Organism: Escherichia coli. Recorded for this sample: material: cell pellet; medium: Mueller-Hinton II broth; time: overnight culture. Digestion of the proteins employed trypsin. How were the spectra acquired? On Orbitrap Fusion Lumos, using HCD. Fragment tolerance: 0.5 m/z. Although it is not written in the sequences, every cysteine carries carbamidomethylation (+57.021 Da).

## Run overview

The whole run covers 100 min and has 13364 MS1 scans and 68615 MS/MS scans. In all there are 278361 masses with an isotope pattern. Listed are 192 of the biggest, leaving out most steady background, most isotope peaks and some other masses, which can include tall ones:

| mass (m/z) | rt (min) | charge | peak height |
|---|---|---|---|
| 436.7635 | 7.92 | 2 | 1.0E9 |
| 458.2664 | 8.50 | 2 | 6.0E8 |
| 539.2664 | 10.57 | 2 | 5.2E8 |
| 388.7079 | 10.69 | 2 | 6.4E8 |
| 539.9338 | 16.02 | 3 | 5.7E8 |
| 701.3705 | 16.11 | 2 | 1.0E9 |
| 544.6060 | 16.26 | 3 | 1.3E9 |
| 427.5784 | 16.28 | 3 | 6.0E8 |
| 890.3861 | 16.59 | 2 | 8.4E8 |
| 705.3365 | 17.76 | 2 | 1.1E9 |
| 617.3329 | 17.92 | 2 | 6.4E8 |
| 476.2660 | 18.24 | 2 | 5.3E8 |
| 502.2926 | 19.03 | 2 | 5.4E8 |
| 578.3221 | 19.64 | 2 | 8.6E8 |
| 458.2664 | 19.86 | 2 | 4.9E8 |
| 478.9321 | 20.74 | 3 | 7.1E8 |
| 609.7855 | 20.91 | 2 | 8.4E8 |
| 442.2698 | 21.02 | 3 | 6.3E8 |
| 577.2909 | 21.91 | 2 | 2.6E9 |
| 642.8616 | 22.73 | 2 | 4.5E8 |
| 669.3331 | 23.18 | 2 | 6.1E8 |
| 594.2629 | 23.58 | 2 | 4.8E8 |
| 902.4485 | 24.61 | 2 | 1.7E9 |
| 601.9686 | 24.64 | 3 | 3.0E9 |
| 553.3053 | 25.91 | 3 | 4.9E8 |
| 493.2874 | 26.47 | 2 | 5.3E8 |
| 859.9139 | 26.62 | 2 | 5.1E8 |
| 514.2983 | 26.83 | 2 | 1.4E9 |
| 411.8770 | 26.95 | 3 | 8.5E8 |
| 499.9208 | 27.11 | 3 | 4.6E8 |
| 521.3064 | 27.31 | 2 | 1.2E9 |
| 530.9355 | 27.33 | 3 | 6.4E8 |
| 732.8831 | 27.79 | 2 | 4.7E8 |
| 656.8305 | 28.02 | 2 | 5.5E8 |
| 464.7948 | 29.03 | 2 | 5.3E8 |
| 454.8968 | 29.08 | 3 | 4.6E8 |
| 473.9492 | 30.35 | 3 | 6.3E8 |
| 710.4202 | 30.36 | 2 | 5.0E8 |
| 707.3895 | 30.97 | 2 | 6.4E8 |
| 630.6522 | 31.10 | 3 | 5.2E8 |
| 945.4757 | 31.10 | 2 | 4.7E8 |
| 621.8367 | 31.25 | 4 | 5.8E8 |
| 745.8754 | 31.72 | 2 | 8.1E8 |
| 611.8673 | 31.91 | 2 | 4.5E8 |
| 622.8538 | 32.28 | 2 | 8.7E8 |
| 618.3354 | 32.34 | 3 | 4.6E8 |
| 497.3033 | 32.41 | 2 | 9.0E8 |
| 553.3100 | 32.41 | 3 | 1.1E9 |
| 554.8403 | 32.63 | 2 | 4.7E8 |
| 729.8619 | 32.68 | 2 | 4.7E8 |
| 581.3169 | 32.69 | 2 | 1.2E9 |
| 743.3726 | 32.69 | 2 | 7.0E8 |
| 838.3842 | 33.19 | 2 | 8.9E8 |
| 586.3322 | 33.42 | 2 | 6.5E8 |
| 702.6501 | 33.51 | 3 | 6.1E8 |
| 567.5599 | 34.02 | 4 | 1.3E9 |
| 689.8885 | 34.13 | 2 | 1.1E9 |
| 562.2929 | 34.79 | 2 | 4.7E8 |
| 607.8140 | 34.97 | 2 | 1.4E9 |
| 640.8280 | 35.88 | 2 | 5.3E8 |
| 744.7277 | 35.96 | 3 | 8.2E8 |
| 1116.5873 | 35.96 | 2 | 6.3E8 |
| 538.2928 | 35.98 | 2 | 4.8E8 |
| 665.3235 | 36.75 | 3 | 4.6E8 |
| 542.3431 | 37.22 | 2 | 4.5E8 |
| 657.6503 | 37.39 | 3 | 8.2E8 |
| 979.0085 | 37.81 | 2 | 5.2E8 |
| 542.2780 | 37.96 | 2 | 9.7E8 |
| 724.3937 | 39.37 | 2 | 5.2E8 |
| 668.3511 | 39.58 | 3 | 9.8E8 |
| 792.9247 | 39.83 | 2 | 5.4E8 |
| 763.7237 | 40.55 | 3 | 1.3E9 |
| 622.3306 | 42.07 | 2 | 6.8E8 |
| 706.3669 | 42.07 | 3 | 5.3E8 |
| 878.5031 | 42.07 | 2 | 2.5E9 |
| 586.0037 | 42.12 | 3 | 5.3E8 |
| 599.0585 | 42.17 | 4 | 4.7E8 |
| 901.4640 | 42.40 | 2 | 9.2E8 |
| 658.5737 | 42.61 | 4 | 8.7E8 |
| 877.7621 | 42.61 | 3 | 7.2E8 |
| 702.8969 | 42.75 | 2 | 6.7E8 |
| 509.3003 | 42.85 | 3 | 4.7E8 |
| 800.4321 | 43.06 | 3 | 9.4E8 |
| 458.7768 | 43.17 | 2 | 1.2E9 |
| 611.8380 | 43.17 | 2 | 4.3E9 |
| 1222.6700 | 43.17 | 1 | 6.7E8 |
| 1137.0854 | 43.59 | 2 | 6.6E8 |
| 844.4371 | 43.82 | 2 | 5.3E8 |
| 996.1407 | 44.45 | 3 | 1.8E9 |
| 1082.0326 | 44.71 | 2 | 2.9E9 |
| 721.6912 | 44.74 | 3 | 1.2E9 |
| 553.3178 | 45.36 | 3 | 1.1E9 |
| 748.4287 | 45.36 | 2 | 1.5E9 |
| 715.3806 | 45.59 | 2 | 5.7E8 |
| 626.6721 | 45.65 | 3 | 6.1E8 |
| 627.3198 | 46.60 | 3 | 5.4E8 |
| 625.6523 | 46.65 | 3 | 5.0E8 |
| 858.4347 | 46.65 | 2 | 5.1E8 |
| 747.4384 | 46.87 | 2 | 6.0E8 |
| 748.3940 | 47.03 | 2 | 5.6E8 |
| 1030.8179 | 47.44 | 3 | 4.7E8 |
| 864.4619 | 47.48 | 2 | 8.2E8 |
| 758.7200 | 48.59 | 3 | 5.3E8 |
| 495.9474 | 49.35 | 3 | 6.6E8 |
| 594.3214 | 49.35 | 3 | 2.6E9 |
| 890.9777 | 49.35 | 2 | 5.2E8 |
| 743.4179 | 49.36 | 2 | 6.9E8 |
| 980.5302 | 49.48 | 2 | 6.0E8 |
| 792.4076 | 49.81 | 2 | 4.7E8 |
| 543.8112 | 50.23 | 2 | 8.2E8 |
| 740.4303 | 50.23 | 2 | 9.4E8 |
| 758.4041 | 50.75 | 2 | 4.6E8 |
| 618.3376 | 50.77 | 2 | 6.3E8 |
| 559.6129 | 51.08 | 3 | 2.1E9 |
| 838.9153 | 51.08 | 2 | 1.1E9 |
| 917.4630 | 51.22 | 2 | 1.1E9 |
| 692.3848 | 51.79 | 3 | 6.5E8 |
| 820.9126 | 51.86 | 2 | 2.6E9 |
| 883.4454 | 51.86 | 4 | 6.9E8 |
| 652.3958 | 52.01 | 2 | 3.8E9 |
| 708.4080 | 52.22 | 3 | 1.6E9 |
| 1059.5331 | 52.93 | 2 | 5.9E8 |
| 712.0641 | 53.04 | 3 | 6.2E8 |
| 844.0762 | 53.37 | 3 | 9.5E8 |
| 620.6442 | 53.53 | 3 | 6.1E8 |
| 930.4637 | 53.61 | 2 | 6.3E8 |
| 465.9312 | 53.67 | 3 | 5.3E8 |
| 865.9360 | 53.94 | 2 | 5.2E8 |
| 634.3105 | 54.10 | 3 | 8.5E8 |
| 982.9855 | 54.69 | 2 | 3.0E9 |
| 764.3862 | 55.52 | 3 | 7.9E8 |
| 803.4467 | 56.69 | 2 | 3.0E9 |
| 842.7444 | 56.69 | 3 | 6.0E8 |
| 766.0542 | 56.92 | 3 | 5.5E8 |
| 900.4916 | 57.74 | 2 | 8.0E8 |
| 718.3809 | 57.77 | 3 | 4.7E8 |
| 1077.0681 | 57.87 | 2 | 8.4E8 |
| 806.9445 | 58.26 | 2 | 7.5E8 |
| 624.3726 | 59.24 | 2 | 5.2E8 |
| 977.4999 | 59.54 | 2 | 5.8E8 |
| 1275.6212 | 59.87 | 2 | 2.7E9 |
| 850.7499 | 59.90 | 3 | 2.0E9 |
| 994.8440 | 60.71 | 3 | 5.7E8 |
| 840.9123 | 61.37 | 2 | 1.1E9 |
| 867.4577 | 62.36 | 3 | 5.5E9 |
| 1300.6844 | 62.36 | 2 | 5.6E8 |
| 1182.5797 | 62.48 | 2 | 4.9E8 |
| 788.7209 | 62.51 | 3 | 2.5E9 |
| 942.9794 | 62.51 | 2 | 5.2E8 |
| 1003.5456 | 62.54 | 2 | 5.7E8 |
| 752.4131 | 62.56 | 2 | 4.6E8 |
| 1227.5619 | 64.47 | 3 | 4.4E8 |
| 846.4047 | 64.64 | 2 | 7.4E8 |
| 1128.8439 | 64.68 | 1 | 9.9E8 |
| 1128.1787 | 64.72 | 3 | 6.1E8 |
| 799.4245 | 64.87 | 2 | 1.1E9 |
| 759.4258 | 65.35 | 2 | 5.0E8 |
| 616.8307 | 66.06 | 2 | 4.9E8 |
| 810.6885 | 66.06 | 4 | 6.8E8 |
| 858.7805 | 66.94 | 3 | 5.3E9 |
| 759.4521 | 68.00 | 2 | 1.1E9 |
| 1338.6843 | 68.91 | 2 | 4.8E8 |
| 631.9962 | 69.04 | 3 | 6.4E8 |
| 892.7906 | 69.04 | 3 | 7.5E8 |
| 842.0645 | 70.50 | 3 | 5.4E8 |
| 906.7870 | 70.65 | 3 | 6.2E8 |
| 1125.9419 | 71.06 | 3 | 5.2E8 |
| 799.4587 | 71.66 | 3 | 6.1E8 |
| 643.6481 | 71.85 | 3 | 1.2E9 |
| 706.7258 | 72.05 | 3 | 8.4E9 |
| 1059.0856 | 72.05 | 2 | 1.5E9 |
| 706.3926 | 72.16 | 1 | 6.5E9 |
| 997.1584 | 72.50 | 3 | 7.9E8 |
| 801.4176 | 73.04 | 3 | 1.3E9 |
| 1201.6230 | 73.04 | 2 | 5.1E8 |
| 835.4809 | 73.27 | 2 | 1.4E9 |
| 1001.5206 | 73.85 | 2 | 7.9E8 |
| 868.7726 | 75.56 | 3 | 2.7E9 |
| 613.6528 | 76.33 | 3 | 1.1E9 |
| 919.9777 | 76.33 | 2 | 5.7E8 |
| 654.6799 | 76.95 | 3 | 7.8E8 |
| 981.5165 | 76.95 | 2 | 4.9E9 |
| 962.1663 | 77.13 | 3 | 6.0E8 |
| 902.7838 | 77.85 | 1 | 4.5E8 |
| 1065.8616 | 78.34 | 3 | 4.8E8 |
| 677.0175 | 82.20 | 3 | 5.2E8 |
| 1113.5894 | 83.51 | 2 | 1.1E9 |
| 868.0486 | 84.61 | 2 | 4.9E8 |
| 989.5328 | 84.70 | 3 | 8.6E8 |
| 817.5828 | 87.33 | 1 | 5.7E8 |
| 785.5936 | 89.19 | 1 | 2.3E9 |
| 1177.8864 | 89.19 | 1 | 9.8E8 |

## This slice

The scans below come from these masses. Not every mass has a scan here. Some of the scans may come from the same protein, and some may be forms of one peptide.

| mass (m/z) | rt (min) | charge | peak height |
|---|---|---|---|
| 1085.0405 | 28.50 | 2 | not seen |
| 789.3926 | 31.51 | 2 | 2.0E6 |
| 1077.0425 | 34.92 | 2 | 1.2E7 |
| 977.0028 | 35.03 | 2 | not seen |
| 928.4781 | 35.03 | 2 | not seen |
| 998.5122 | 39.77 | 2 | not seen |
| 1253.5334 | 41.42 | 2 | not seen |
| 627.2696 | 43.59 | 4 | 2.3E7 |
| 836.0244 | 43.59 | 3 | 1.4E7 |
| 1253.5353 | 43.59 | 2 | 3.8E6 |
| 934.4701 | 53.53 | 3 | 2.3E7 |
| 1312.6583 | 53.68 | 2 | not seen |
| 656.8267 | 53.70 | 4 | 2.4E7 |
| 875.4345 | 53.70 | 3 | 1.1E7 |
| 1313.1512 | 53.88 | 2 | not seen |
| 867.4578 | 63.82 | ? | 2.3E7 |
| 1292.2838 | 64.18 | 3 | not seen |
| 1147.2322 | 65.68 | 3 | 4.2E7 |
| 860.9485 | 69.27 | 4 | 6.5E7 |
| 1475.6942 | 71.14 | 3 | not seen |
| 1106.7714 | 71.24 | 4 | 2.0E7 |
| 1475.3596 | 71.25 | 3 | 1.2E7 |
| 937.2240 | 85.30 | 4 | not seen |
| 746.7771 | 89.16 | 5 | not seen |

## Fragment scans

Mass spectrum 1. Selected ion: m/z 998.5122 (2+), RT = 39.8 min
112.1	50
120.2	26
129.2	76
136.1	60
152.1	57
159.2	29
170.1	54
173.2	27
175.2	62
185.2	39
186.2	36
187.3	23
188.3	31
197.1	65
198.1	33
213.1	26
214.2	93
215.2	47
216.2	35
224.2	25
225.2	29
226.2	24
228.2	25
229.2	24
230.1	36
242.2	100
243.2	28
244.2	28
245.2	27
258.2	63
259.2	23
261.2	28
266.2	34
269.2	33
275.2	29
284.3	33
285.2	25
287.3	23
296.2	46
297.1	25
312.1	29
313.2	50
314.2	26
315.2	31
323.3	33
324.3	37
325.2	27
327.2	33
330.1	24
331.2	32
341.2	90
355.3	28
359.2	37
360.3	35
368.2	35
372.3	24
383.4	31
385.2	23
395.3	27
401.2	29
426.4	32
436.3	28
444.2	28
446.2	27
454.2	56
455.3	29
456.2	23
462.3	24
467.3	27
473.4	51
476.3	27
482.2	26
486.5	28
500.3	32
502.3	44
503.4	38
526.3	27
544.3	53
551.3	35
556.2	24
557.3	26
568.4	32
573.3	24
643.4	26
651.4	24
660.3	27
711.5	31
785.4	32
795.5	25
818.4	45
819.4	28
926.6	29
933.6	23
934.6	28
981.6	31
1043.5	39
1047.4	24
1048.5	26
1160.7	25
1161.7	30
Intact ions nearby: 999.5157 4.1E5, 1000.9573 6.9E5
Best hit: no reliable match

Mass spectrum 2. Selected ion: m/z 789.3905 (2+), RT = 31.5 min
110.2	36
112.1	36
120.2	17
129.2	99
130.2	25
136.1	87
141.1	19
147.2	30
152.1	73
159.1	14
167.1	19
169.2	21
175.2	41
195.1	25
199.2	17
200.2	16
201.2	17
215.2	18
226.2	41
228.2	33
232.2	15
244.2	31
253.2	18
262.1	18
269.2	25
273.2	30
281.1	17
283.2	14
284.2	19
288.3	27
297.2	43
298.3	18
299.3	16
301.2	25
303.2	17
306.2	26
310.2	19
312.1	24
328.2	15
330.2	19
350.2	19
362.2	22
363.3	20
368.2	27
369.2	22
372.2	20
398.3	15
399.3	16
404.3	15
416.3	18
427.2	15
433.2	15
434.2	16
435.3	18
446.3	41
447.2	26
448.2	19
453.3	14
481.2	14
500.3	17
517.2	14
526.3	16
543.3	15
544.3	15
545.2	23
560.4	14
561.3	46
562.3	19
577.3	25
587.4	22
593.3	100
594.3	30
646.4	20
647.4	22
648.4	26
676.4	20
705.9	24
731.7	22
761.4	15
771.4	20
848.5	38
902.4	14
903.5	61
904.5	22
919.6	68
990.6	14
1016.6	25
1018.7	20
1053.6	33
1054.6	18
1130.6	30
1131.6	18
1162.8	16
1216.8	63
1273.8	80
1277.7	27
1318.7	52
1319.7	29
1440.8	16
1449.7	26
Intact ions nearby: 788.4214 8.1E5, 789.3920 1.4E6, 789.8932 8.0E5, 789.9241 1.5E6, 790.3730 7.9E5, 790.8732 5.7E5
Best hit: KMGMNIINDDITGR, probability 0.90
Protein: Protein/nucleic acid deglycase 1 (hchA, P31658)
Fragment assignments:
175.2 → y1
215.2 → y2-NH3
232.2 → y2 or a2
446.3 → y4
543.3 → y5-H2O
544.3 → b5-H2O or y5-NH3
545.2 → b5-NH3
561.3 → y5
562.3 → b5
647.4 → a6
676.4 → y6
771.4 → b7-NH3
902.4 → b8
903.5 → y8
904.5 → y8 isotope
1016.6 → y9
1130.6 → y10
1131.6 → y10 isotope
1318.7 → y12
1319.7 → y12 isotope
1449.7 → y13

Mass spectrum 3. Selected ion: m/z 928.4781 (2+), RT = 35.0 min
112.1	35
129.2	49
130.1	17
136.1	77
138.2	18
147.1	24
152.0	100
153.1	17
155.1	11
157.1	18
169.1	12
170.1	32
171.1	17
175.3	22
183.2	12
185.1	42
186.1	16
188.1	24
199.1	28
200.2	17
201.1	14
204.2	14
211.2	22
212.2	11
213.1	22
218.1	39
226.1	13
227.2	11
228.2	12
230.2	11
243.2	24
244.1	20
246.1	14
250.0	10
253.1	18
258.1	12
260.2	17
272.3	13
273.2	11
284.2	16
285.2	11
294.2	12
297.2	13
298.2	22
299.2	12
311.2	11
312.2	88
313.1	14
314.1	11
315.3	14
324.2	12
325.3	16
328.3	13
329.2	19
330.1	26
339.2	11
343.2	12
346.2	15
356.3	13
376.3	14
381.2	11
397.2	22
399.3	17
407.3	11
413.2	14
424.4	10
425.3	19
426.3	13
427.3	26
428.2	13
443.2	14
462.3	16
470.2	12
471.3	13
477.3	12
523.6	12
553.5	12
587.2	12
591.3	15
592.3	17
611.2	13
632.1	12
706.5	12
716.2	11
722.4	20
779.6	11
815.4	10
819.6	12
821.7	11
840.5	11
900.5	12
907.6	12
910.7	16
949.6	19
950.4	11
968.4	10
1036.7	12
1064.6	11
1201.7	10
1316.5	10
Best hit: LAIELDHDKVMNMQAK, probability 0.99
Protein: Large ribosomal subunit protein bL25 (rplY, P68919)
Fragment assignments:
129.2 → y1-H2O
147.1 → y1
157.1 → a2
185.1 → b2
218.1 → y2
298.2 → b3
346.2 → y3
399.3 → a4
427.3 → b4
477.3 → y4
591.3 → y5
722.4 → y6
949.6 → y8
950.4 → y8 isotope
1064.6 → y9
1316.5 → y11

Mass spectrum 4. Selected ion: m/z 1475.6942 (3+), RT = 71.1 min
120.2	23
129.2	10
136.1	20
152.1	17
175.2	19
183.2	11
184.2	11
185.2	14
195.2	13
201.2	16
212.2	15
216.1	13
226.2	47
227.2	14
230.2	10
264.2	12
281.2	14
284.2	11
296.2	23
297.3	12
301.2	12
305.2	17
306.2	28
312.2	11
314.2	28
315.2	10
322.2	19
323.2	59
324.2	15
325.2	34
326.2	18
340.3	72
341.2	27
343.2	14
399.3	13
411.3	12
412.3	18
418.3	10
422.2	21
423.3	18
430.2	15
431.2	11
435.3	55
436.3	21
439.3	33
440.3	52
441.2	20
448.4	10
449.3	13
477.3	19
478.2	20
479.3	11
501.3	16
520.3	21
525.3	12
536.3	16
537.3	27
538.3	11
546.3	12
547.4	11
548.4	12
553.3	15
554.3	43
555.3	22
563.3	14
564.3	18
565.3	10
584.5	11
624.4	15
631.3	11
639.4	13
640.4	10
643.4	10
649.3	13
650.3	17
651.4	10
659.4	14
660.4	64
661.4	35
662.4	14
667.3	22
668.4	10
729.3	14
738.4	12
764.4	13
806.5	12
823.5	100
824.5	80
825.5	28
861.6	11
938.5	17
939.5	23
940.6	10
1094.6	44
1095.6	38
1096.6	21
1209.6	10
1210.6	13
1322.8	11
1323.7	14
Best hit: NPQVDIAEDNAFFPSEYSLSQYTSPVSDLDGVDYPKPYR picked at isotope +1, probability 0.30 / something else, probability 0.70
Protein: Protein/nucleic acid deglycase 1 (hchA, P31658), if the peptide is right
Fragment assignments:
120.2 → imm F
136.1 → imm Y
175.2 → y1
195.2 → b2-NH3
212.2 → b2
312.2 → a3
322.2 → b3-H2O
323.2 → b3-NH3
340.3 → b3
411.3 → a4
412.3 → y6^2+
422.2 → b4-NH3
435.3 → y3
436.3 → y3 isotope
439.3 → b4
536.3 → b5-H2O
537.3 → b5-NH3
538.3 → b5-NH3 isotope
546.3 → y4-NH3
554.3 → b5
563.3 → y4
639.4 → a6
643.4 → y5-NH3
649.3 → b6-H2O
660.4 → y5
661.4 → y5 isotope
667.3 → b6
668.4 → b6 isotope
738.4 → b7
823.5 → y6
938.5 → y7
1094.6 → y9
1095.6 → y9 isotope
1209.6 → y10
1322.8 → y11

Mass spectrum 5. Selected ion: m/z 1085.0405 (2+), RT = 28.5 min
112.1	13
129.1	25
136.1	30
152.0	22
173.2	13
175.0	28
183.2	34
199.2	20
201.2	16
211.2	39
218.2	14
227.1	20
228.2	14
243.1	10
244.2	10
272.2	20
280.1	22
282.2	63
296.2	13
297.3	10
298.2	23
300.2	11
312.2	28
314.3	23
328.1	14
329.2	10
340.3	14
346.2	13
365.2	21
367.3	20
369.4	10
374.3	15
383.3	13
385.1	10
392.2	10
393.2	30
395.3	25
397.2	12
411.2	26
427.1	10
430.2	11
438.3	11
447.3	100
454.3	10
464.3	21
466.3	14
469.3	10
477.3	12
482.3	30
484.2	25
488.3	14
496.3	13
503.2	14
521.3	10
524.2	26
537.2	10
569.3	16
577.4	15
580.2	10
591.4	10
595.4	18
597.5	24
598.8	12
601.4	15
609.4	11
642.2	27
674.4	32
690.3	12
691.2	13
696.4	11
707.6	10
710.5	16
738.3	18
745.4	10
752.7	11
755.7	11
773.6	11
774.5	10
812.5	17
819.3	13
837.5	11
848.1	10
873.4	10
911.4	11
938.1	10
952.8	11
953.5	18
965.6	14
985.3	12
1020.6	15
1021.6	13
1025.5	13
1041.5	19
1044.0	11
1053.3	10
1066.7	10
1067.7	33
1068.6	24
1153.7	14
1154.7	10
Against scan 3, this peptide measures about 313.12 Da heavier. Recurring here: scan 3's y2, y3, y4 and y5.
Best hit: EAPLAIELDHDKVM(+15.99)NMQAK, probability 0.98
Protein: Large ribosomal subunit protein bL25 (rplY, P68919)
Fragment assignments:
173.2 → a2
183.2 → b2-H2O
201.2 → b2
218.2 → y2
280.1 → b3-H2O
298.2 → b3
346.2 → y3
383.3 → a4
393.2 → b4-H2O
411.2 → b4
454.3 → a5
464.3 → b5-H2O
477.3 → y4
482.3 → b5
577.4 → b6-H2O
591.4 → y5
595.4 → b6
696.4 → a7
738.3 → y6
837.5 → y7 or b8
965.6 → y8

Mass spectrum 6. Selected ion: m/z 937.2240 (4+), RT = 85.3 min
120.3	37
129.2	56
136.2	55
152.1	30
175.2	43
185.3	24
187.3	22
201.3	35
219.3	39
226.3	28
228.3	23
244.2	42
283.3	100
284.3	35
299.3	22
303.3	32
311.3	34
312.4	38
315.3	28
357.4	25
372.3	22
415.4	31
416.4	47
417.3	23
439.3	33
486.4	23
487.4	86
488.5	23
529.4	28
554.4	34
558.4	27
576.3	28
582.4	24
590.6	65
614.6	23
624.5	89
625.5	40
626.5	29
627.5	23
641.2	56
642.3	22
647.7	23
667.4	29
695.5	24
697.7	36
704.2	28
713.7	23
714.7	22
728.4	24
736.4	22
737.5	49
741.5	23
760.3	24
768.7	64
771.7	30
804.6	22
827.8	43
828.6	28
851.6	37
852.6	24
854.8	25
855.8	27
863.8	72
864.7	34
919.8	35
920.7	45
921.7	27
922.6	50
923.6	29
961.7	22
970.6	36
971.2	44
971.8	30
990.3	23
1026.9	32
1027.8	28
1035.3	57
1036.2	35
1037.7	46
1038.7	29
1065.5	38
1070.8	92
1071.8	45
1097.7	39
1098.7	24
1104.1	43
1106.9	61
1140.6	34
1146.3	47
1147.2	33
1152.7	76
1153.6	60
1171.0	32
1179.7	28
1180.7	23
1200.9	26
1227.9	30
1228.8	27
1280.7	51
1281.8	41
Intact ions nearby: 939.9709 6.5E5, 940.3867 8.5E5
Best hit: M(+15.99)YQDLIRNELNEAAETLANFLKDDANIHAIQR, probability 0.99
Protein: Phosphoheptose isomerase (gmhA, P63225)
Fragment assignments:
120.3 → imm F
136.2 → imm Y
175.2 → y1
283.3 → a2
303.3 → y2
311.3 → b2
416.4 → y3
439.3 → b3
487.4 → y4
488.5 → y4 isotope
554.4 → b4
590.6 → b9^2+
624.5 → y5
625.5 → y5 isotope
647.7 → y17^3+
667.4 → b5
697.7 → y12^2+
704.2 → b11^2+
737.5 → y6
768.7 → b12^2+
851.6 → y7
852.6 → y7 isotope
922.6 → y8
923.6 → y8 isotope
961.7 → y17-H2O^2+
970.6 → y17^2+
1035.3 → y18^2+
1037.7 → y9
1038.7 → y9 isotope
1070.8 → y19^2+
1146.3 → y30^3+
1152.7 → y10
1153.6 → y10 isotope
1171.0 → y21^2+
1179.7 → b9
1180.7 → b9 isotope
1227.9 → y22^2+
1280.7 → y11
1281.8 → y11 isotope

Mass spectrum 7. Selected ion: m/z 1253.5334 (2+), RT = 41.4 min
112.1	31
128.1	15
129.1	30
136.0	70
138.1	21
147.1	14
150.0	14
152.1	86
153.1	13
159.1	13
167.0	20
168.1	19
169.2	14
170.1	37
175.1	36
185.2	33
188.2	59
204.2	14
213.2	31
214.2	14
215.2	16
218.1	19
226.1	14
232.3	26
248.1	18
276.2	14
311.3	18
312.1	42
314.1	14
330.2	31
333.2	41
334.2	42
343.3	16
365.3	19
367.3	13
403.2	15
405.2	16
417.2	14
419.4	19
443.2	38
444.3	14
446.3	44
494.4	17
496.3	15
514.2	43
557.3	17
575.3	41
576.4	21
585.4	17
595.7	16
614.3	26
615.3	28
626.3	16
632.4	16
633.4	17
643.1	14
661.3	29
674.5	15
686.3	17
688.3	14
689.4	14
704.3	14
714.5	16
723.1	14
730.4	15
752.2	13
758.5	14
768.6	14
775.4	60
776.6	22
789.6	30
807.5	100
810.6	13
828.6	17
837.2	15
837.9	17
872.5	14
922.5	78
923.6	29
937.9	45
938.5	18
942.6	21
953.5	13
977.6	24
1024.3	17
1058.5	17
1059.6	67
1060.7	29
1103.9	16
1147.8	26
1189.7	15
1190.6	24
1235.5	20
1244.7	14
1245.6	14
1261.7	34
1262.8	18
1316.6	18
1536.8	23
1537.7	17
Best hit: VLSCGN(+0.98)GGSHCDAMHFAEELTGR, probability 0.95
Protein: Phosphoheptose isomerase (gmhA, P63225)
Fragment assignments:
175.1 → y1
185.2 → a2
213.2 → b2
232.3 → y2
333.2 → y3
446.3 → y4
557.3 → y5-H2O
575.3 → y5
576.4 → y5 isotope
614.3 → b6-H2O
615.3 → b6-NH3
661.3 → a7
689.4 → b7
704.3 → y6
775.4 → y7
776.6 → y7 isotope
922.5 → y8
923.6 → y8 isotope
937.9 → y17^2+
1059.6 → y9
1060.7 → y9 isotope
1190.6 → y10
1244.7 → prec-H2O^2+
1261.7 → y11
1262.8 → y11 isotope
1316.6 → b13
1536.8 → y13
1537.7 → y13 isotope

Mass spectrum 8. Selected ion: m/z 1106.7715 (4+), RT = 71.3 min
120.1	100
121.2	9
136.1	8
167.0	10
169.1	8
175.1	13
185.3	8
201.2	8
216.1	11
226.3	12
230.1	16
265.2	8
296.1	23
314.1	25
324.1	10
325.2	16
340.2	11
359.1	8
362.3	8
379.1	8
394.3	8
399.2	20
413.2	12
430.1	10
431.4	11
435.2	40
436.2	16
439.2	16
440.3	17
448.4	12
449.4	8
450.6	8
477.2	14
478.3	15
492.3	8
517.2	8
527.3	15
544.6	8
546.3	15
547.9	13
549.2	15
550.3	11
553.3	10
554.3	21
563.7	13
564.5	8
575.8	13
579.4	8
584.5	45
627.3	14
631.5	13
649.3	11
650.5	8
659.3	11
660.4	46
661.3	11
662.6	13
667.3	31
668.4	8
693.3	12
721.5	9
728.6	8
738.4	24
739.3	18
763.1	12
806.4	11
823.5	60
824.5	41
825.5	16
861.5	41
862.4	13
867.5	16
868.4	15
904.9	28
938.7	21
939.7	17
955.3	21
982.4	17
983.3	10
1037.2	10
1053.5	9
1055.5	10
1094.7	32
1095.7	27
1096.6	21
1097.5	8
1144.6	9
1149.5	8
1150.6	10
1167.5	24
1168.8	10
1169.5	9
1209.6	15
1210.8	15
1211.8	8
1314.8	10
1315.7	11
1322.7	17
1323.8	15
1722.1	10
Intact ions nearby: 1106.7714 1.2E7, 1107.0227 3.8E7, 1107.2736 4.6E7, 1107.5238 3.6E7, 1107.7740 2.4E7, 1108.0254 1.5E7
Best hit: NPQVDIAEDNAFFPSEYSLSQYTSPVSDLDGVDYPKPYR, probability 0.99
Protein: Protein/nucleic acid deglycase 1 (hchA, P31658)
Fragment assignments:
120.1 → imm F
136.1 → imm Y
175.1 → y1
340.2 → b3
435.2 → y3
436.2 → y3 isotope
439.2 → b4
546.3 → y4-NH3
547.9 → y9^2+
554.3 → b5
584.5 → b11^2+
649.3 → b6-H2O
660.4 → y5
661.3 → y5 isotope
667.3 → b6
668.4 → b6 isotope
738.4 → b7
763.1 → y13^2+ or y20^3+
806.4 → y6-NH3
823.5 → y6
824.5 → y6 isotope
867.5 → b8
982.4 → b9
983.3 → b9 isotope
1094.7 → y9
1095.7 → y9 isotope
1149.5 → b11-H2O
1167.5 → b11
1209.6 → y10
1322.7 → y11
1323.8 → y11 isotope
1722.1 → y30^2+

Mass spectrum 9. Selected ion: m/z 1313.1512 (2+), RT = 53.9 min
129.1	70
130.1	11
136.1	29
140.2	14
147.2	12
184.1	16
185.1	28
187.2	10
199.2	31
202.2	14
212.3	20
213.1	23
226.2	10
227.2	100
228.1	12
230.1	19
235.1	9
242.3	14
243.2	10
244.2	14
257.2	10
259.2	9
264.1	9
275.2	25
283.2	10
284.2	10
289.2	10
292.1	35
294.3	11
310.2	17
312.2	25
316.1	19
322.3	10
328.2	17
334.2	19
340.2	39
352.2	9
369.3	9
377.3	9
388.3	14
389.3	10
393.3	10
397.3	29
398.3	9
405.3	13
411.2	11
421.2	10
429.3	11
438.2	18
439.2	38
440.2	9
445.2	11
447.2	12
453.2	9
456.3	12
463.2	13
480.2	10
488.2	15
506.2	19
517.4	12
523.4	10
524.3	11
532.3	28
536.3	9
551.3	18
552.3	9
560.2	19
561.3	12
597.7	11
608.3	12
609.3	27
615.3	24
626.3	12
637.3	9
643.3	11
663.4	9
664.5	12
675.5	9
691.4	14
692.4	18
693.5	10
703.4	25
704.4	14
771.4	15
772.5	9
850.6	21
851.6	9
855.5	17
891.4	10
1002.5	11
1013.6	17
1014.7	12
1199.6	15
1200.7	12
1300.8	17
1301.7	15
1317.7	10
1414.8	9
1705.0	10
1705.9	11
Best hit: QTPEIGYMPGHLTWYFGEELKK picked at isotope +1, probability 0.99
Protein: Protein/nucleic acid deglycase 1 (hchA, P31658)
Fragment assignments:
129.1 → y1-H2O
136.1 → imm Y
147.2 → y1
202.2 → a2
213.1 → b2-NH3
230.1 → b2
257.2 → y2-H2O
275.2 → y2
310.2 → b3-NH3
388.3 → y3
438.2 → b4-H2O
439.2 → b4-NH3
440.2 → b4-NH3 isotope
456.3 → b4
517.4 → y4
551.3 → b5-H2O
608.3 → b6-H2O
609.3 → b6-NH3
626.3 → b6
703.4 → y6
704.4 → y6 isotope
771.4 → b7-H2O
850.6 → y7
851.6 → y7 isotope
1013.6 → y8
1014.7 → y8 isotope
1199.6 → y9
1200.7 → y9 isotope
1300.8 → y10
1301.7 → y10 isotope
1705.0 → y14
1705.9 → y14 isotope

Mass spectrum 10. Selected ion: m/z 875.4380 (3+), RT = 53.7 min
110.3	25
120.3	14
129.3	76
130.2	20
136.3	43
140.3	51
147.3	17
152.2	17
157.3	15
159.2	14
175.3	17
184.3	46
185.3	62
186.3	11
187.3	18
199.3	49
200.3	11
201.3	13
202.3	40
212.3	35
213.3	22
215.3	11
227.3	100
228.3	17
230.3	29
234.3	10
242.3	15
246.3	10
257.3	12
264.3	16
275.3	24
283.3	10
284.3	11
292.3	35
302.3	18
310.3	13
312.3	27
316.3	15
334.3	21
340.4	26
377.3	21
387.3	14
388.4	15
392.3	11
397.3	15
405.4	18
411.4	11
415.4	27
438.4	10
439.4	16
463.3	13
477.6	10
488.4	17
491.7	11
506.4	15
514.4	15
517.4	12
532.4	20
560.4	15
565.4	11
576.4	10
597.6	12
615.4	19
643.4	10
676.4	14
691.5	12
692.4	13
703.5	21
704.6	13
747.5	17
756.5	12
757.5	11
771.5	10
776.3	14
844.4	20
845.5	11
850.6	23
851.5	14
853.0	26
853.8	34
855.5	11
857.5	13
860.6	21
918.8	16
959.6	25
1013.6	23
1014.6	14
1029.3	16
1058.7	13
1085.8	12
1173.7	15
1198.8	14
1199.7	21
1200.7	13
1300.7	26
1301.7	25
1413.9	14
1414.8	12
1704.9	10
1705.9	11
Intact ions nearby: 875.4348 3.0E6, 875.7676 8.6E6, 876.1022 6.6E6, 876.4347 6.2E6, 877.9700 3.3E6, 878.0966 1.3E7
Best hit: QTPEIGYMPGHLTWYFGEELKK, probability 0.99
Protein: Protein/nucleic acid deglycase 1 (hchA, P31658)
Fragment assignments:
110.3 → imm H
120.3 → imm F
129.3 → y1-H2O
136.3 → imm Y
147.3 → y1
159.2 → imm W
202.3 → a2
212.3 → b2-H2O
230.3 → b2
257.3 → y2-H2O
275.3 → y2
310.3 → b3-NH3
388.4 → y3
517.4 → y4
597.6 → b11-H2O^2+
703.5 → y6
704.6 → y6 isotope
771.5 → b7-H2O
776.3 → y12^2+
850.6 → y7
851.5 → y7 isotope
853.0 → y14^2+
918.8 → y15^2+
1013.6 → y8
1014.6 → y8 isotope
1199.7 → y9
1200.7 → y9 isotope
1300.7 → y10
1301.7 → y10 isotope
1413.9 → y11
1414.8 → y11 isotope
1704.9 → y14
1705.9 → y14 isotope

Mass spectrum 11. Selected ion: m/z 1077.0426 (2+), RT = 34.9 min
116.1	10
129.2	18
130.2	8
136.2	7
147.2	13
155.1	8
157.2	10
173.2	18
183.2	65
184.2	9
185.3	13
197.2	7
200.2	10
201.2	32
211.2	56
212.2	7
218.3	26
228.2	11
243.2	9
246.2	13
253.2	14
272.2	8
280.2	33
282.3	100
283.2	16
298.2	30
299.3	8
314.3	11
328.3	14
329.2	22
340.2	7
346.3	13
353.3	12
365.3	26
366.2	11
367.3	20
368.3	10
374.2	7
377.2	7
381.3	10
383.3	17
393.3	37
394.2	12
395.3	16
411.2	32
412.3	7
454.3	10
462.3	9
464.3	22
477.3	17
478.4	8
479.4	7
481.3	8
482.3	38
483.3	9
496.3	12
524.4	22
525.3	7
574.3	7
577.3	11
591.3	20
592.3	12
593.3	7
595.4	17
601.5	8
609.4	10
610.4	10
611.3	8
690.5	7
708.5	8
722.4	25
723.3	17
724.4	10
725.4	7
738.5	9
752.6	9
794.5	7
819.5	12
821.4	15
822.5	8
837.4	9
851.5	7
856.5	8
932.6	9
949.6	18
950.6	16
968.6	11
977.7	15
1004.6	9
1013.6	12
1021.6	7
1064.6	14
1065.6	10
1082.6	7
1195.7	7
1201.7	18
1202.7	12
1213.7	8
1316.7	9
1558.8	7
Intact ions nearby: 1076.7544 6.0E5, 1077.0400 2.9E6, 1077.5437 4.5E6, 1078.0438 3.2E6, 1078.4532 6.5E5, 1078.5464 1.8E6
Compared with scan 5, this peptide measures about 16.00 Da lighter. The peaks in common include scan 5's b3, b4, b5, b6, y2, y3, y4 and y5. Shifted by that mass: scan 5's y6 to 722.4, y8 to 949.6.
Best hit: EAPLAIELDHDKVMNMQAK, probability 0.99
Protein: Large ribosomal subunit protein bL25 (rplY, P68919)
Fragment assignments:
129.2 → y1-H2O
147.2 → y1
173.2 → a2
183.2 → b2-H2O
200.2 → y2-H2O
201.2 → b2
218.3 → y2
280.2 → b3-H2O
298.2 → b3
328.3 → y3-H2O
329.2 → y3-NH3
346.3 → y3
383.3 → a4
393.3 → b4-H2O
394.2 → b4-H2O isotope
411.2 → b4
412.3 → b4 isotope
454.3 → a5
464.3 → b5-H2O
477.3 → y4
482.3 → b5
483.3 → b5 isotope
574.3 → y5-NH3
577.3 → b6-H2O
591.3 → y5
595.4 → b6
601.5 → y10^2+
722.4 → y6
724.4 → b7
819.5 → b8-H2O
821.4 → y7
822.5 → y7 isotope
837.4 → b8
932.6 → y8-NH3
949.6 → y8
1064.6 → y9
1065.6 → y9 isotope
1201.7 → y10
1202.7 → y10 isotope
1316.7 → y11
1558.8 → y13

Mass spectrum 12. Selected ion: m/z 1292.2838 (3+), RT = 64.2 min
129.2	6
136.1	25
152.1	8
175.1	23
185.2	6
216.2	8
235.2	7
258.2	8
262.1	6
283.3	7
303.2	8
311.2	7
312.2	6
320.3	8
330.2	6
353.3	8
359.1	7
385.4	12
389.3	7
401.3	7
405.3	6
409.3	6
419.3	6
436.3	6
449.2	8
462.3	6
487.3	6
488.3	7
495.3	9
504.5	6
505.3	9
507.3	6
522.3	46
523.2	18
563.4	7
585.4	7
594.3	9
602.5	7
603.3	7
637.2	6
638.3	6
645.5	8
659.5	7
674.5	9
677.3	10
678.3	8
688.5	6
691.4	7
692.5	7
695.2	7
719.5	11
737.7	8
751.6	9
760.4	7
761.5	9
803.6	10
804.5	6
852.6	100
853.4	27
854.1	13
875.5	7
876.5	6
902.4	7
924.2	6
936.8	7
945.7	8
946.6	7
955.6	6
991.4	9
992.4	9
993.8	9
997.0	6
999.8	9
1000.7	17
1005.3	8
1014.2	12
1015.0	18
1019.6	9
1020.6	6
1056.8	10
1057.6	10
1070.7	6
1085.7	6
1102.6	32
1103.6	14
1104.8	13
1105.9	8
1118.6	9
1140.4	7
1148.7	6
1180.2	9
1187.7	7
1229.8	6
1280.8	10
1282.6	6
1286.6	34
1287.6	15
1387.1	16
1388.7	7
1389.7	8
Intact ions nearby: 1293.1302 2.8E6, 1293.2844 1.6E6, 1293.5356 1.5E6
Best hit: YRENRPGYPAIAISDVSHISCVGN(+0.98)DFGFNDIFSR, probability 0.40 / YRENRPGYPAIAISDVSHISCVGNDFGFNDIFSR picked at isotope +1, probability 0.25 / YREN(+0.98)RPGYPAIAISDVSHISCVGNDFGFNDIFSR, probability 0.10 / YRENRPGYPAIAISDVSHISCVGNDFGFN(+0.98)DIFSR, probability 0.05 / something else, probability 0.20
Protein: Phosphoheptose isomerase (gmhA, P63225)
Fragment assignments (top candidate):
136.1 → imm Y
175.1 → y1
262.1 → y2
303.2 → b2-NH3
320.3 → b2
409.3 → y3
449.2 → b3
505.3 → y4-NH3
522.3 → y4
523.2 → y4 isotope
563.4 → b4
719.5 → b5
751.6 → y6 or b13^2+
852.6 → b15^2+
945.7 → b17^2+
955.6 → y8
993.8 → y17^2+
1014.2 → b18^2+
1019.6 → b8-NH3
1020.6 → b8-NH3 isotope
1070.7 → b19^2+
1102.6 → y9
1103.6 → y9 isotope
1118.6 → b30^3+
1286.6 → prec-H2O^3+
1387.1 → b25^2+
1388.7 → b12
1389.7 → y12

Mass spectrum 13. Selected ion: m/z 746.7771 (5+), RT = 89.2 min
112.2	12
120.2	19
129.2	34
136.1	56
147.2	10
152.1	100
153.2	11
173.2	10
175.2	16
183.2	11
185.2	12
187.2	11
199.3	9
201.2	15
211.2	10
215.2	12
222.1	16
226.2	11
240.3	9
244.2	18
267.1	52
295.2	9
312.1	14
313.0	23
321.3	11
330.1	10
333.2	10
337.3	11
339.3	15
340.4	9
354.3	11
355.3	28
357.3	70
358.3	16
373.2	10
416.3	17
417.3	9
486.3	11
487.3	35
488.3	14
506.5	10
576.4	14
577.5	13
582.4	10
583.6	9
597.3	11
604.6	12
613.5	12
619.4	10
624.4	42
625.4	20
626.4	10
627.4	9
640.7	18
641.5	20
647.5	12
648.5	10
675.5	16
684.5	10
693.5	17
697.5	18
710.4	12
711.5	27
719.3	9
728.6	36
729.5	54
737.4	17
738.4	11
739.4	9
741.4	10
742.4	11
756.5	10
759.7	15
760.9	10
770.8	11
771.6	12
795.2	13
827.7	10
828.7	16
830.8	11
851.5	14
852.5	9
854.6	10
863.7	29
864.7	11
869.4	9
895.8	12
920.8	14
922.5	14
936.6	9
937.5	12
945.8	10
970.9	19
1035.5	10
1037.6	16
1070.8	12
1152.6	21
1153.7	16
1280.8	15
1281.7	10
Compared with scan 6, this peptide measures about 16.02 Da lighter. The peaks in common include that scan's y5, y6, y7, y8, y9, y10, y12^2+ and y19^2+. Shifted by that mass, divided by the ion's charge: that scan's b2 to 295.2, b9^2+ to 582.4.
Best hit: MYQDLIRNELNEAAETLANFLKDDANIHAIQR, probability 0.99
Protein: Phosphoheptose isomerase (gmhA, P63225)
Fragment assignments:
120.2 → imm F
136.1 → imm Y
152.1 → y2^2+
175.2 → y1
267.1 → a2
295.2 → b2
416.3 → y3
487.3 → y4
488.3 → y4 isotope
582.4 → b9^2+
624.4 → y5
625.4 → y5 isotope
697.5 → y12^2+
737.4 → y6
851.5 → y7
852.5 → y7 isotope
922.5 → y8
1037.6 → y9
1070.8 → y19^2+
1152.6 → y10
1153.7 → y10 isotope
1280.8 → y11 or b22-H2O^2+

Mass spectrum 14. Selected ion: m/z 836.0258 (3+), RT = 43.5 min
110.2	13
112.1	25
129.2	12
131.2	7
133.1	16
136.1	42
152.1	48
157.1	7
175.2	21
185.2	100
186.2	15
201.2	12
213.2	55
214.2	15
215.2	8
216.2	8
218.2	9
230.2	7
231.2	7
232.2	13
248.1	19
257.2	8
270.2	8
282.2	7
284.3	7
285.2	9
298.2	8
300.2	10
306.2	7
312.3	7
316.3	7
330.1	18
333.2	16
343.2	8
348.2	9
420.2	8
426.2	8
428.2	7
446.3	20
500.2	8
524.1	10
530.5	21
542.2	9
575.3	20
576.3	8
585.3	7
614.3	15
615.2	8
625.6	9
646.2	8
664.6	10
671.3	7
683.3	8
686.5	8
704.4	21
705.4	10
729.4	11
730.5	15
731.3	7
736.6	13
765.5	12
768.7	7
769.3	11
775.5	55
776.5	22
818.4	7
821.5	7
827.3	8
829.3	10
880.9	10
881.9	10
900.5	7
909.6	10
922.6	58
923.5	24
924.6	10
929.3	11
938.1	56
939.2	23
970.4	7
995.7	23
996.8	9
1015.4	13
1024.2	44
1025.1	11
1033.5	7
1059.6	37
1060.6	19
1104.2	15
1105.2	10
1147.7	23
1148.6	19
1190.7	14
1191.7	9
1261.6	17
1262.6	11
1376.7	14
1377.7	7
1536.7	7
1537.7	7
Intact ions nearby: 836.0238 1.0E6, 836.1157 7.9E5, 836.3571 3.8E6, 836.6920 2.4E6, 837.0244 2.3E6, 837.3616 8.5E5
The same neutral mass as scan 7, in a different charge state, but 2 min later. Recurring here: scan 7's y6, y7, y8, y9, y10, y11, y13 and y17^2+.
Best hit: VLSCGN(+0.98)GGSHCDAMHFAEELTGR, probability 0.90
Protein: Phosphoheptose isomerase (gmhA, P63225)
Fragment assignments:
110.2 → imm H
157.1 → y1-H2O
175.2 → y1
185.2 → a2
213.2 → b2
232.2 → y2
282.2 → b3-H2O
300.2 → b3
316.3 → y3-NH3
333.2 → y3
446.3 → y4
530.5 → y9^2+
575.3 → y5
576.3 → y5 isotope
614.3 → b6-H2O or b12-H2O^2+
671.3 → b7-H2O
686.5 → y6-H2O
704.4 → y6
705.4 → y6 isotope
729.4 → b8-NH3
736.6 → y20^3+
765.5 → y21^3+
775.5 → y7
776.5 → y7 isotope
880.9 → y15^2+
900.5 → y16-H2O^2+
909.6 → y16^2+
922.6 → y8
923.5 → y8 isotope
938.1 → y17^2+
970.4 → b10
995.7 → y18^2+
1024.2 → y19^2+
1059.6 → y9
1060.6 → y9 isotope
1104.2 → y20^2+
1147.7 → y21^2+
1190.7 → y10
1191.7 → y10 isotope
1261.6 → y11
1262.6 → y11 isotope
1376.7 → y12
1377.7 → y12 isotope
1536.7 → y13
1537.7 → y13 isotope

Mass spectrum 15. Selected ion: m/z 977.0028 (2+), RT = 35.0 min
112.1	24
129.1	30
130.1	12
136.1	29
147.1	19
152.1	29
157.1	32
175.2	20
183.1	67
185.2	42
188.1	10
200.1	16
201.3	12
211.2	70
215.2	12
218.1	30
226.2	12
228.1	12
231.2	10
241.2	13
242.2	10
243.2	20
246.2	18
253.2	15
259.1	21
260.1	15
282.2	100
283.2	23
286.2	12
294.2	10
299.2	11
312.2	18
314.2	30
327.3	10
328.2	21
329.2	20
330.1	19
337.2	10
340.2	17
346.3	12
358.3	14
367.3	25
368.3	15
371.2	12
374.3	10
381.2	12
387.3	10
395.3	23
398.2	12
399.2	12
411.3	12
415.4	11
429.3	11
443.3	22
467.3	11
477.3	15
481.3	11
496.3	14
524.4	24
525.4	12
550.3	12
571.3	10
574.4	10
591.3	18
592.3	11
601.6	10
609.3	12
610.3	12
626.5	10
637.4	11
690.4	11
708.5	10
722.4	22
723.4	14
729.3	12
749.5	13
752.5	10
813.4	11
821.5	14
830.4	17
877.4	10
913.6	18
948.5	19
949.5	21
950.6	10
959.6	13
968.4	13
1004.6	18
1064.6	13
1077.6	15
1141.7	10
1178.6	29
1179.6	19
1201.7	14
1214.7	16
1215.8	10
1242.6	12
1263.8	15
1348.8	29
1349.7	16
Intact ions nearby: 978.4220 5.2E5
Compared with scan 3, this peptide measures about 97.05 Da heavier. Shared peaks include scan 3's y1, y2, y3, y4, y5, y6, y8 and y9. Moved by the same mass: that scan's b2 to 282.2 (b3 here), b3 to 395.3 (b4 here), b4 to 524.4 (b5 here).
Best hit: PLAIELDHDKVMNMQAK, probability 0.99
Protein: Large ribosomal subunit protein bL25 (rplY, P68919)
Fragment assignments:
129.1 → y1-H2O
147.1 → y1
183.1 → a2
200.1 → y2-H2O
211.2 → b2
218.1 → y2
282.2 → b3
328.2 → y3-H2O
346.3 → y3
367.3 → a4
395.3 → b4
477.3 → y4
496.3 → a5
524.4 → b5
591.3 → y5
637.4 → b6
722.4 → y6
752.5 → b7
821.5 → y7
949.5 → y8
950.6 → y8 isotope
1004.6 → b9
1064.6 → y9
1201.7 → y10
1214.7 → b11-NH3
1215.8 → b11-NH3 isotope

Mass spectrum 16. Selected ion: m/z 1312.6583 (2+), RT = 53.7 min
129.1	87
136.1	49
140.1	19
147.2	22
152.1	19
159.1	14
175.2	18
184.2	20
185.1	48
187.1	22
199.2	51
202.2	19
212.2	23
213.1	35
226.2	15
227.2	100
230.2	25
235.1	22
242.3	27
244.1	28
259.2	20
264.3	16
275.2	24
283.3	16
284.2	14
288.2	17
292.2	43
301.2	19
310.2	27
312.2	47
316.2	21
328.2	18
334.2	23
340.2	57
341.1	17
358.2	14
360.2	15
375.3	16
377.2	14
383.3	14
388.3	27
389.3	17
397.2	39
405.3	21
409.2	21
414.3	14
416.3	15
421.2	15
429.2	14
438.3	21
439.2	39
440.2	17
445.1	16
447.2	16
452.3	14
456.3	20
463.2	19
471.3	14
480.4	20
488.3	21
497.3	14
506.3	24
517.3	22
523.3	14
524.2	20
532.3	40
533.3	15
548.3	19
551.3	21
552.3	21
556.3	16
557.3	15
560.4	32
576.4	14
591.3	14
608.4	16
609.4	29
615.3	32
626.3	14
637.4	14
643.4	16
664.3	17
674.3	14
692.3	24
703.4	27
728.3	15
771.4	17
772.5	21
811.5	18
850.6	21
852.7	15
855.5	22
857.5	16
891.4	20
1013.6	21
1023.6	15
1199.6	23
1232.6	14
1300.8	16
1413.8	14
The same neutral mass as scan 10, in a different charge state and at about the same time. Recurring here: that scan's y3, y4, y6, y7, y8, y9, y10 and y11.
Best hit: QTPEIGYMPGHLTWYFGEELKK, probability 0.90
Protein: Protein/nucleic acid deglycase 1 (hchA, P31658)
Fragment assignments:
129.1 → y1-H2O
136.1 → imm Y
147.2 → y1
159.1 → imm W
202.2 → a2
212.2 → b2-H2O
213.1 → b2-NH3
230.2 → b2
275.2 → y2
310.2 → b3-NH3
388.3 → y3
438.3 → b4-H2O
439.2 → b4-NH3
456.3 → b4
517.3 → y4
551.3 → b5-H2O
608.4 → b6-H2O
609.4 → b6-NH3
626.3 → b6
703.4 → y6
771.4 → b7-H2O
772.5 → b7-NH3
850.6 → y7
1013.6 → y8
1199.6 → y9
1300.8 → y10
1413.8 → y11

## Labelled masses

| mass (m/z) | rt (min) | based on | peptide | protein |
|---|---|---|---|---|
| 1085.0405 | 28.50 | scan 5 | EAPLAIELDHDKVM(+15.99)NMQAK | rplY |
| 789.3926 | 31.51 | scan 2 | KMGMNIINDDITGR | hchA |
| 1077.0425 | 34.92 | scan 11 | EAPLAIELDHDKVMNMQAK | rplY |
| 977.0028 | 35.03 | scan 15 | PLAIELDHDKVMNMQAK | rplY |
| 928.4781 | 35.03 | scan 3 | LAIELDHDKVMNMQAK | rplY |
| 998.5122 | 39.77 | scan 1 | unknown | - |
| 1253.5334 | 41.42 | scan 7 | VLSCGN(+0.98)GGSHCDAMHFAEELTGR | gmhA |
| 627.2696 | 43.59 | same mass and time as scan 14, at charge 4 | VLSCGN(+0.98)GGSHCDAMHFAEELTGR | gmhA |
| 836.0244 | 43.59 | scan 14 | VLSCGN(+0.98)GGSHCDAMHFAEELTGR | gmhA |
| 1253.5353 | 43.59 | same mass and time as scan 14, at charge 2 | VLSCGN(+0.98)GGSHCDAMHFAEELTGR | gmhA |
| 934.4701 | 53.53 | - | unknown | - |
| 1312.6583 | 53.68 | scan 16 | QTPEIGYMPGHLTWYFGEELKK | hchA |
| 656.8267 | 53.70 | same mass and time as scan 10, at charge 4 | QTPEIGYMPGHLTWYFGEELKK | hchA |
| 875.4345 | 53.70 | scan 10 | QTPEIGYMPGHLTWYFGEELKK | hchA |
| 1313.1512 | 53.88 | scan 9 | QTPEIGYMPGHLTWYFGEELKK picked at isotope +1 | hchA |
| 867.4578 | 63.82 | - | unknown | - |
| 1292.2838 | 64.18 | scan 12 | YRENRPGYPAIAISDVSHISCVGN(+0.98)DFGFNDIFSR (modification uncertain) | gmhA |
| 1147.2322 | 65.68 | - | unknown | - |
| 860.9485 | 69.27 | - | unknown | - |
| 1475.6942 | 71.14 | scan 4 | NPQVDIAEDNAFFPSEYSLSQYTSPVSDLDGVDYPKPYR picked at isotope +1 (only a guess) | hchA, if the peptide is right |
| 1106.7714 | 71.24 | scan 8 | NPQVDIAEDNAFFPSEYSLSQYTSPVSDLDGVDYPKPYR | hchA |
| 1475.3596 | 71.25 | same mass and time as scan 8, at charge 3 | NPQVDIAEDNAFFPSEYSLSQYTSPVSDLDGVDYPKPYR | hchA |
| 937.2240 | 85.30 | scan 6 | M(+15.99)YQDLIRNELNEAAETLANFLKDDANIHAIQR | gmhA |
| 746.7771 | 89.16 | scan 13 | MYQDLIRNELNEAAETLANFLKDDANIHAIQR | gmhA |

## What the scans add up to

- Scans 2, 8, 9, 10 and 16: 3 peptides of Protein/nucleic acid deglycase 1 (hchA, P31658). These scans cover residues 8-46 and 216-250 of its 283 residues. Scan 4 may belong here too.
- Scans 3, 5, 11 and 15: 3 peptides of Large ribosomal subunit protein bL25 (rplY, P68919). These scans cover residues 35-53 of its 94 residues.
- Scans 6, 7, 12, 13 and 14: 3 peptides of Phosphoheptose isomerase (gmhA, P63225). These scans cover residues 1-32 and 47-103 of its 192 residues.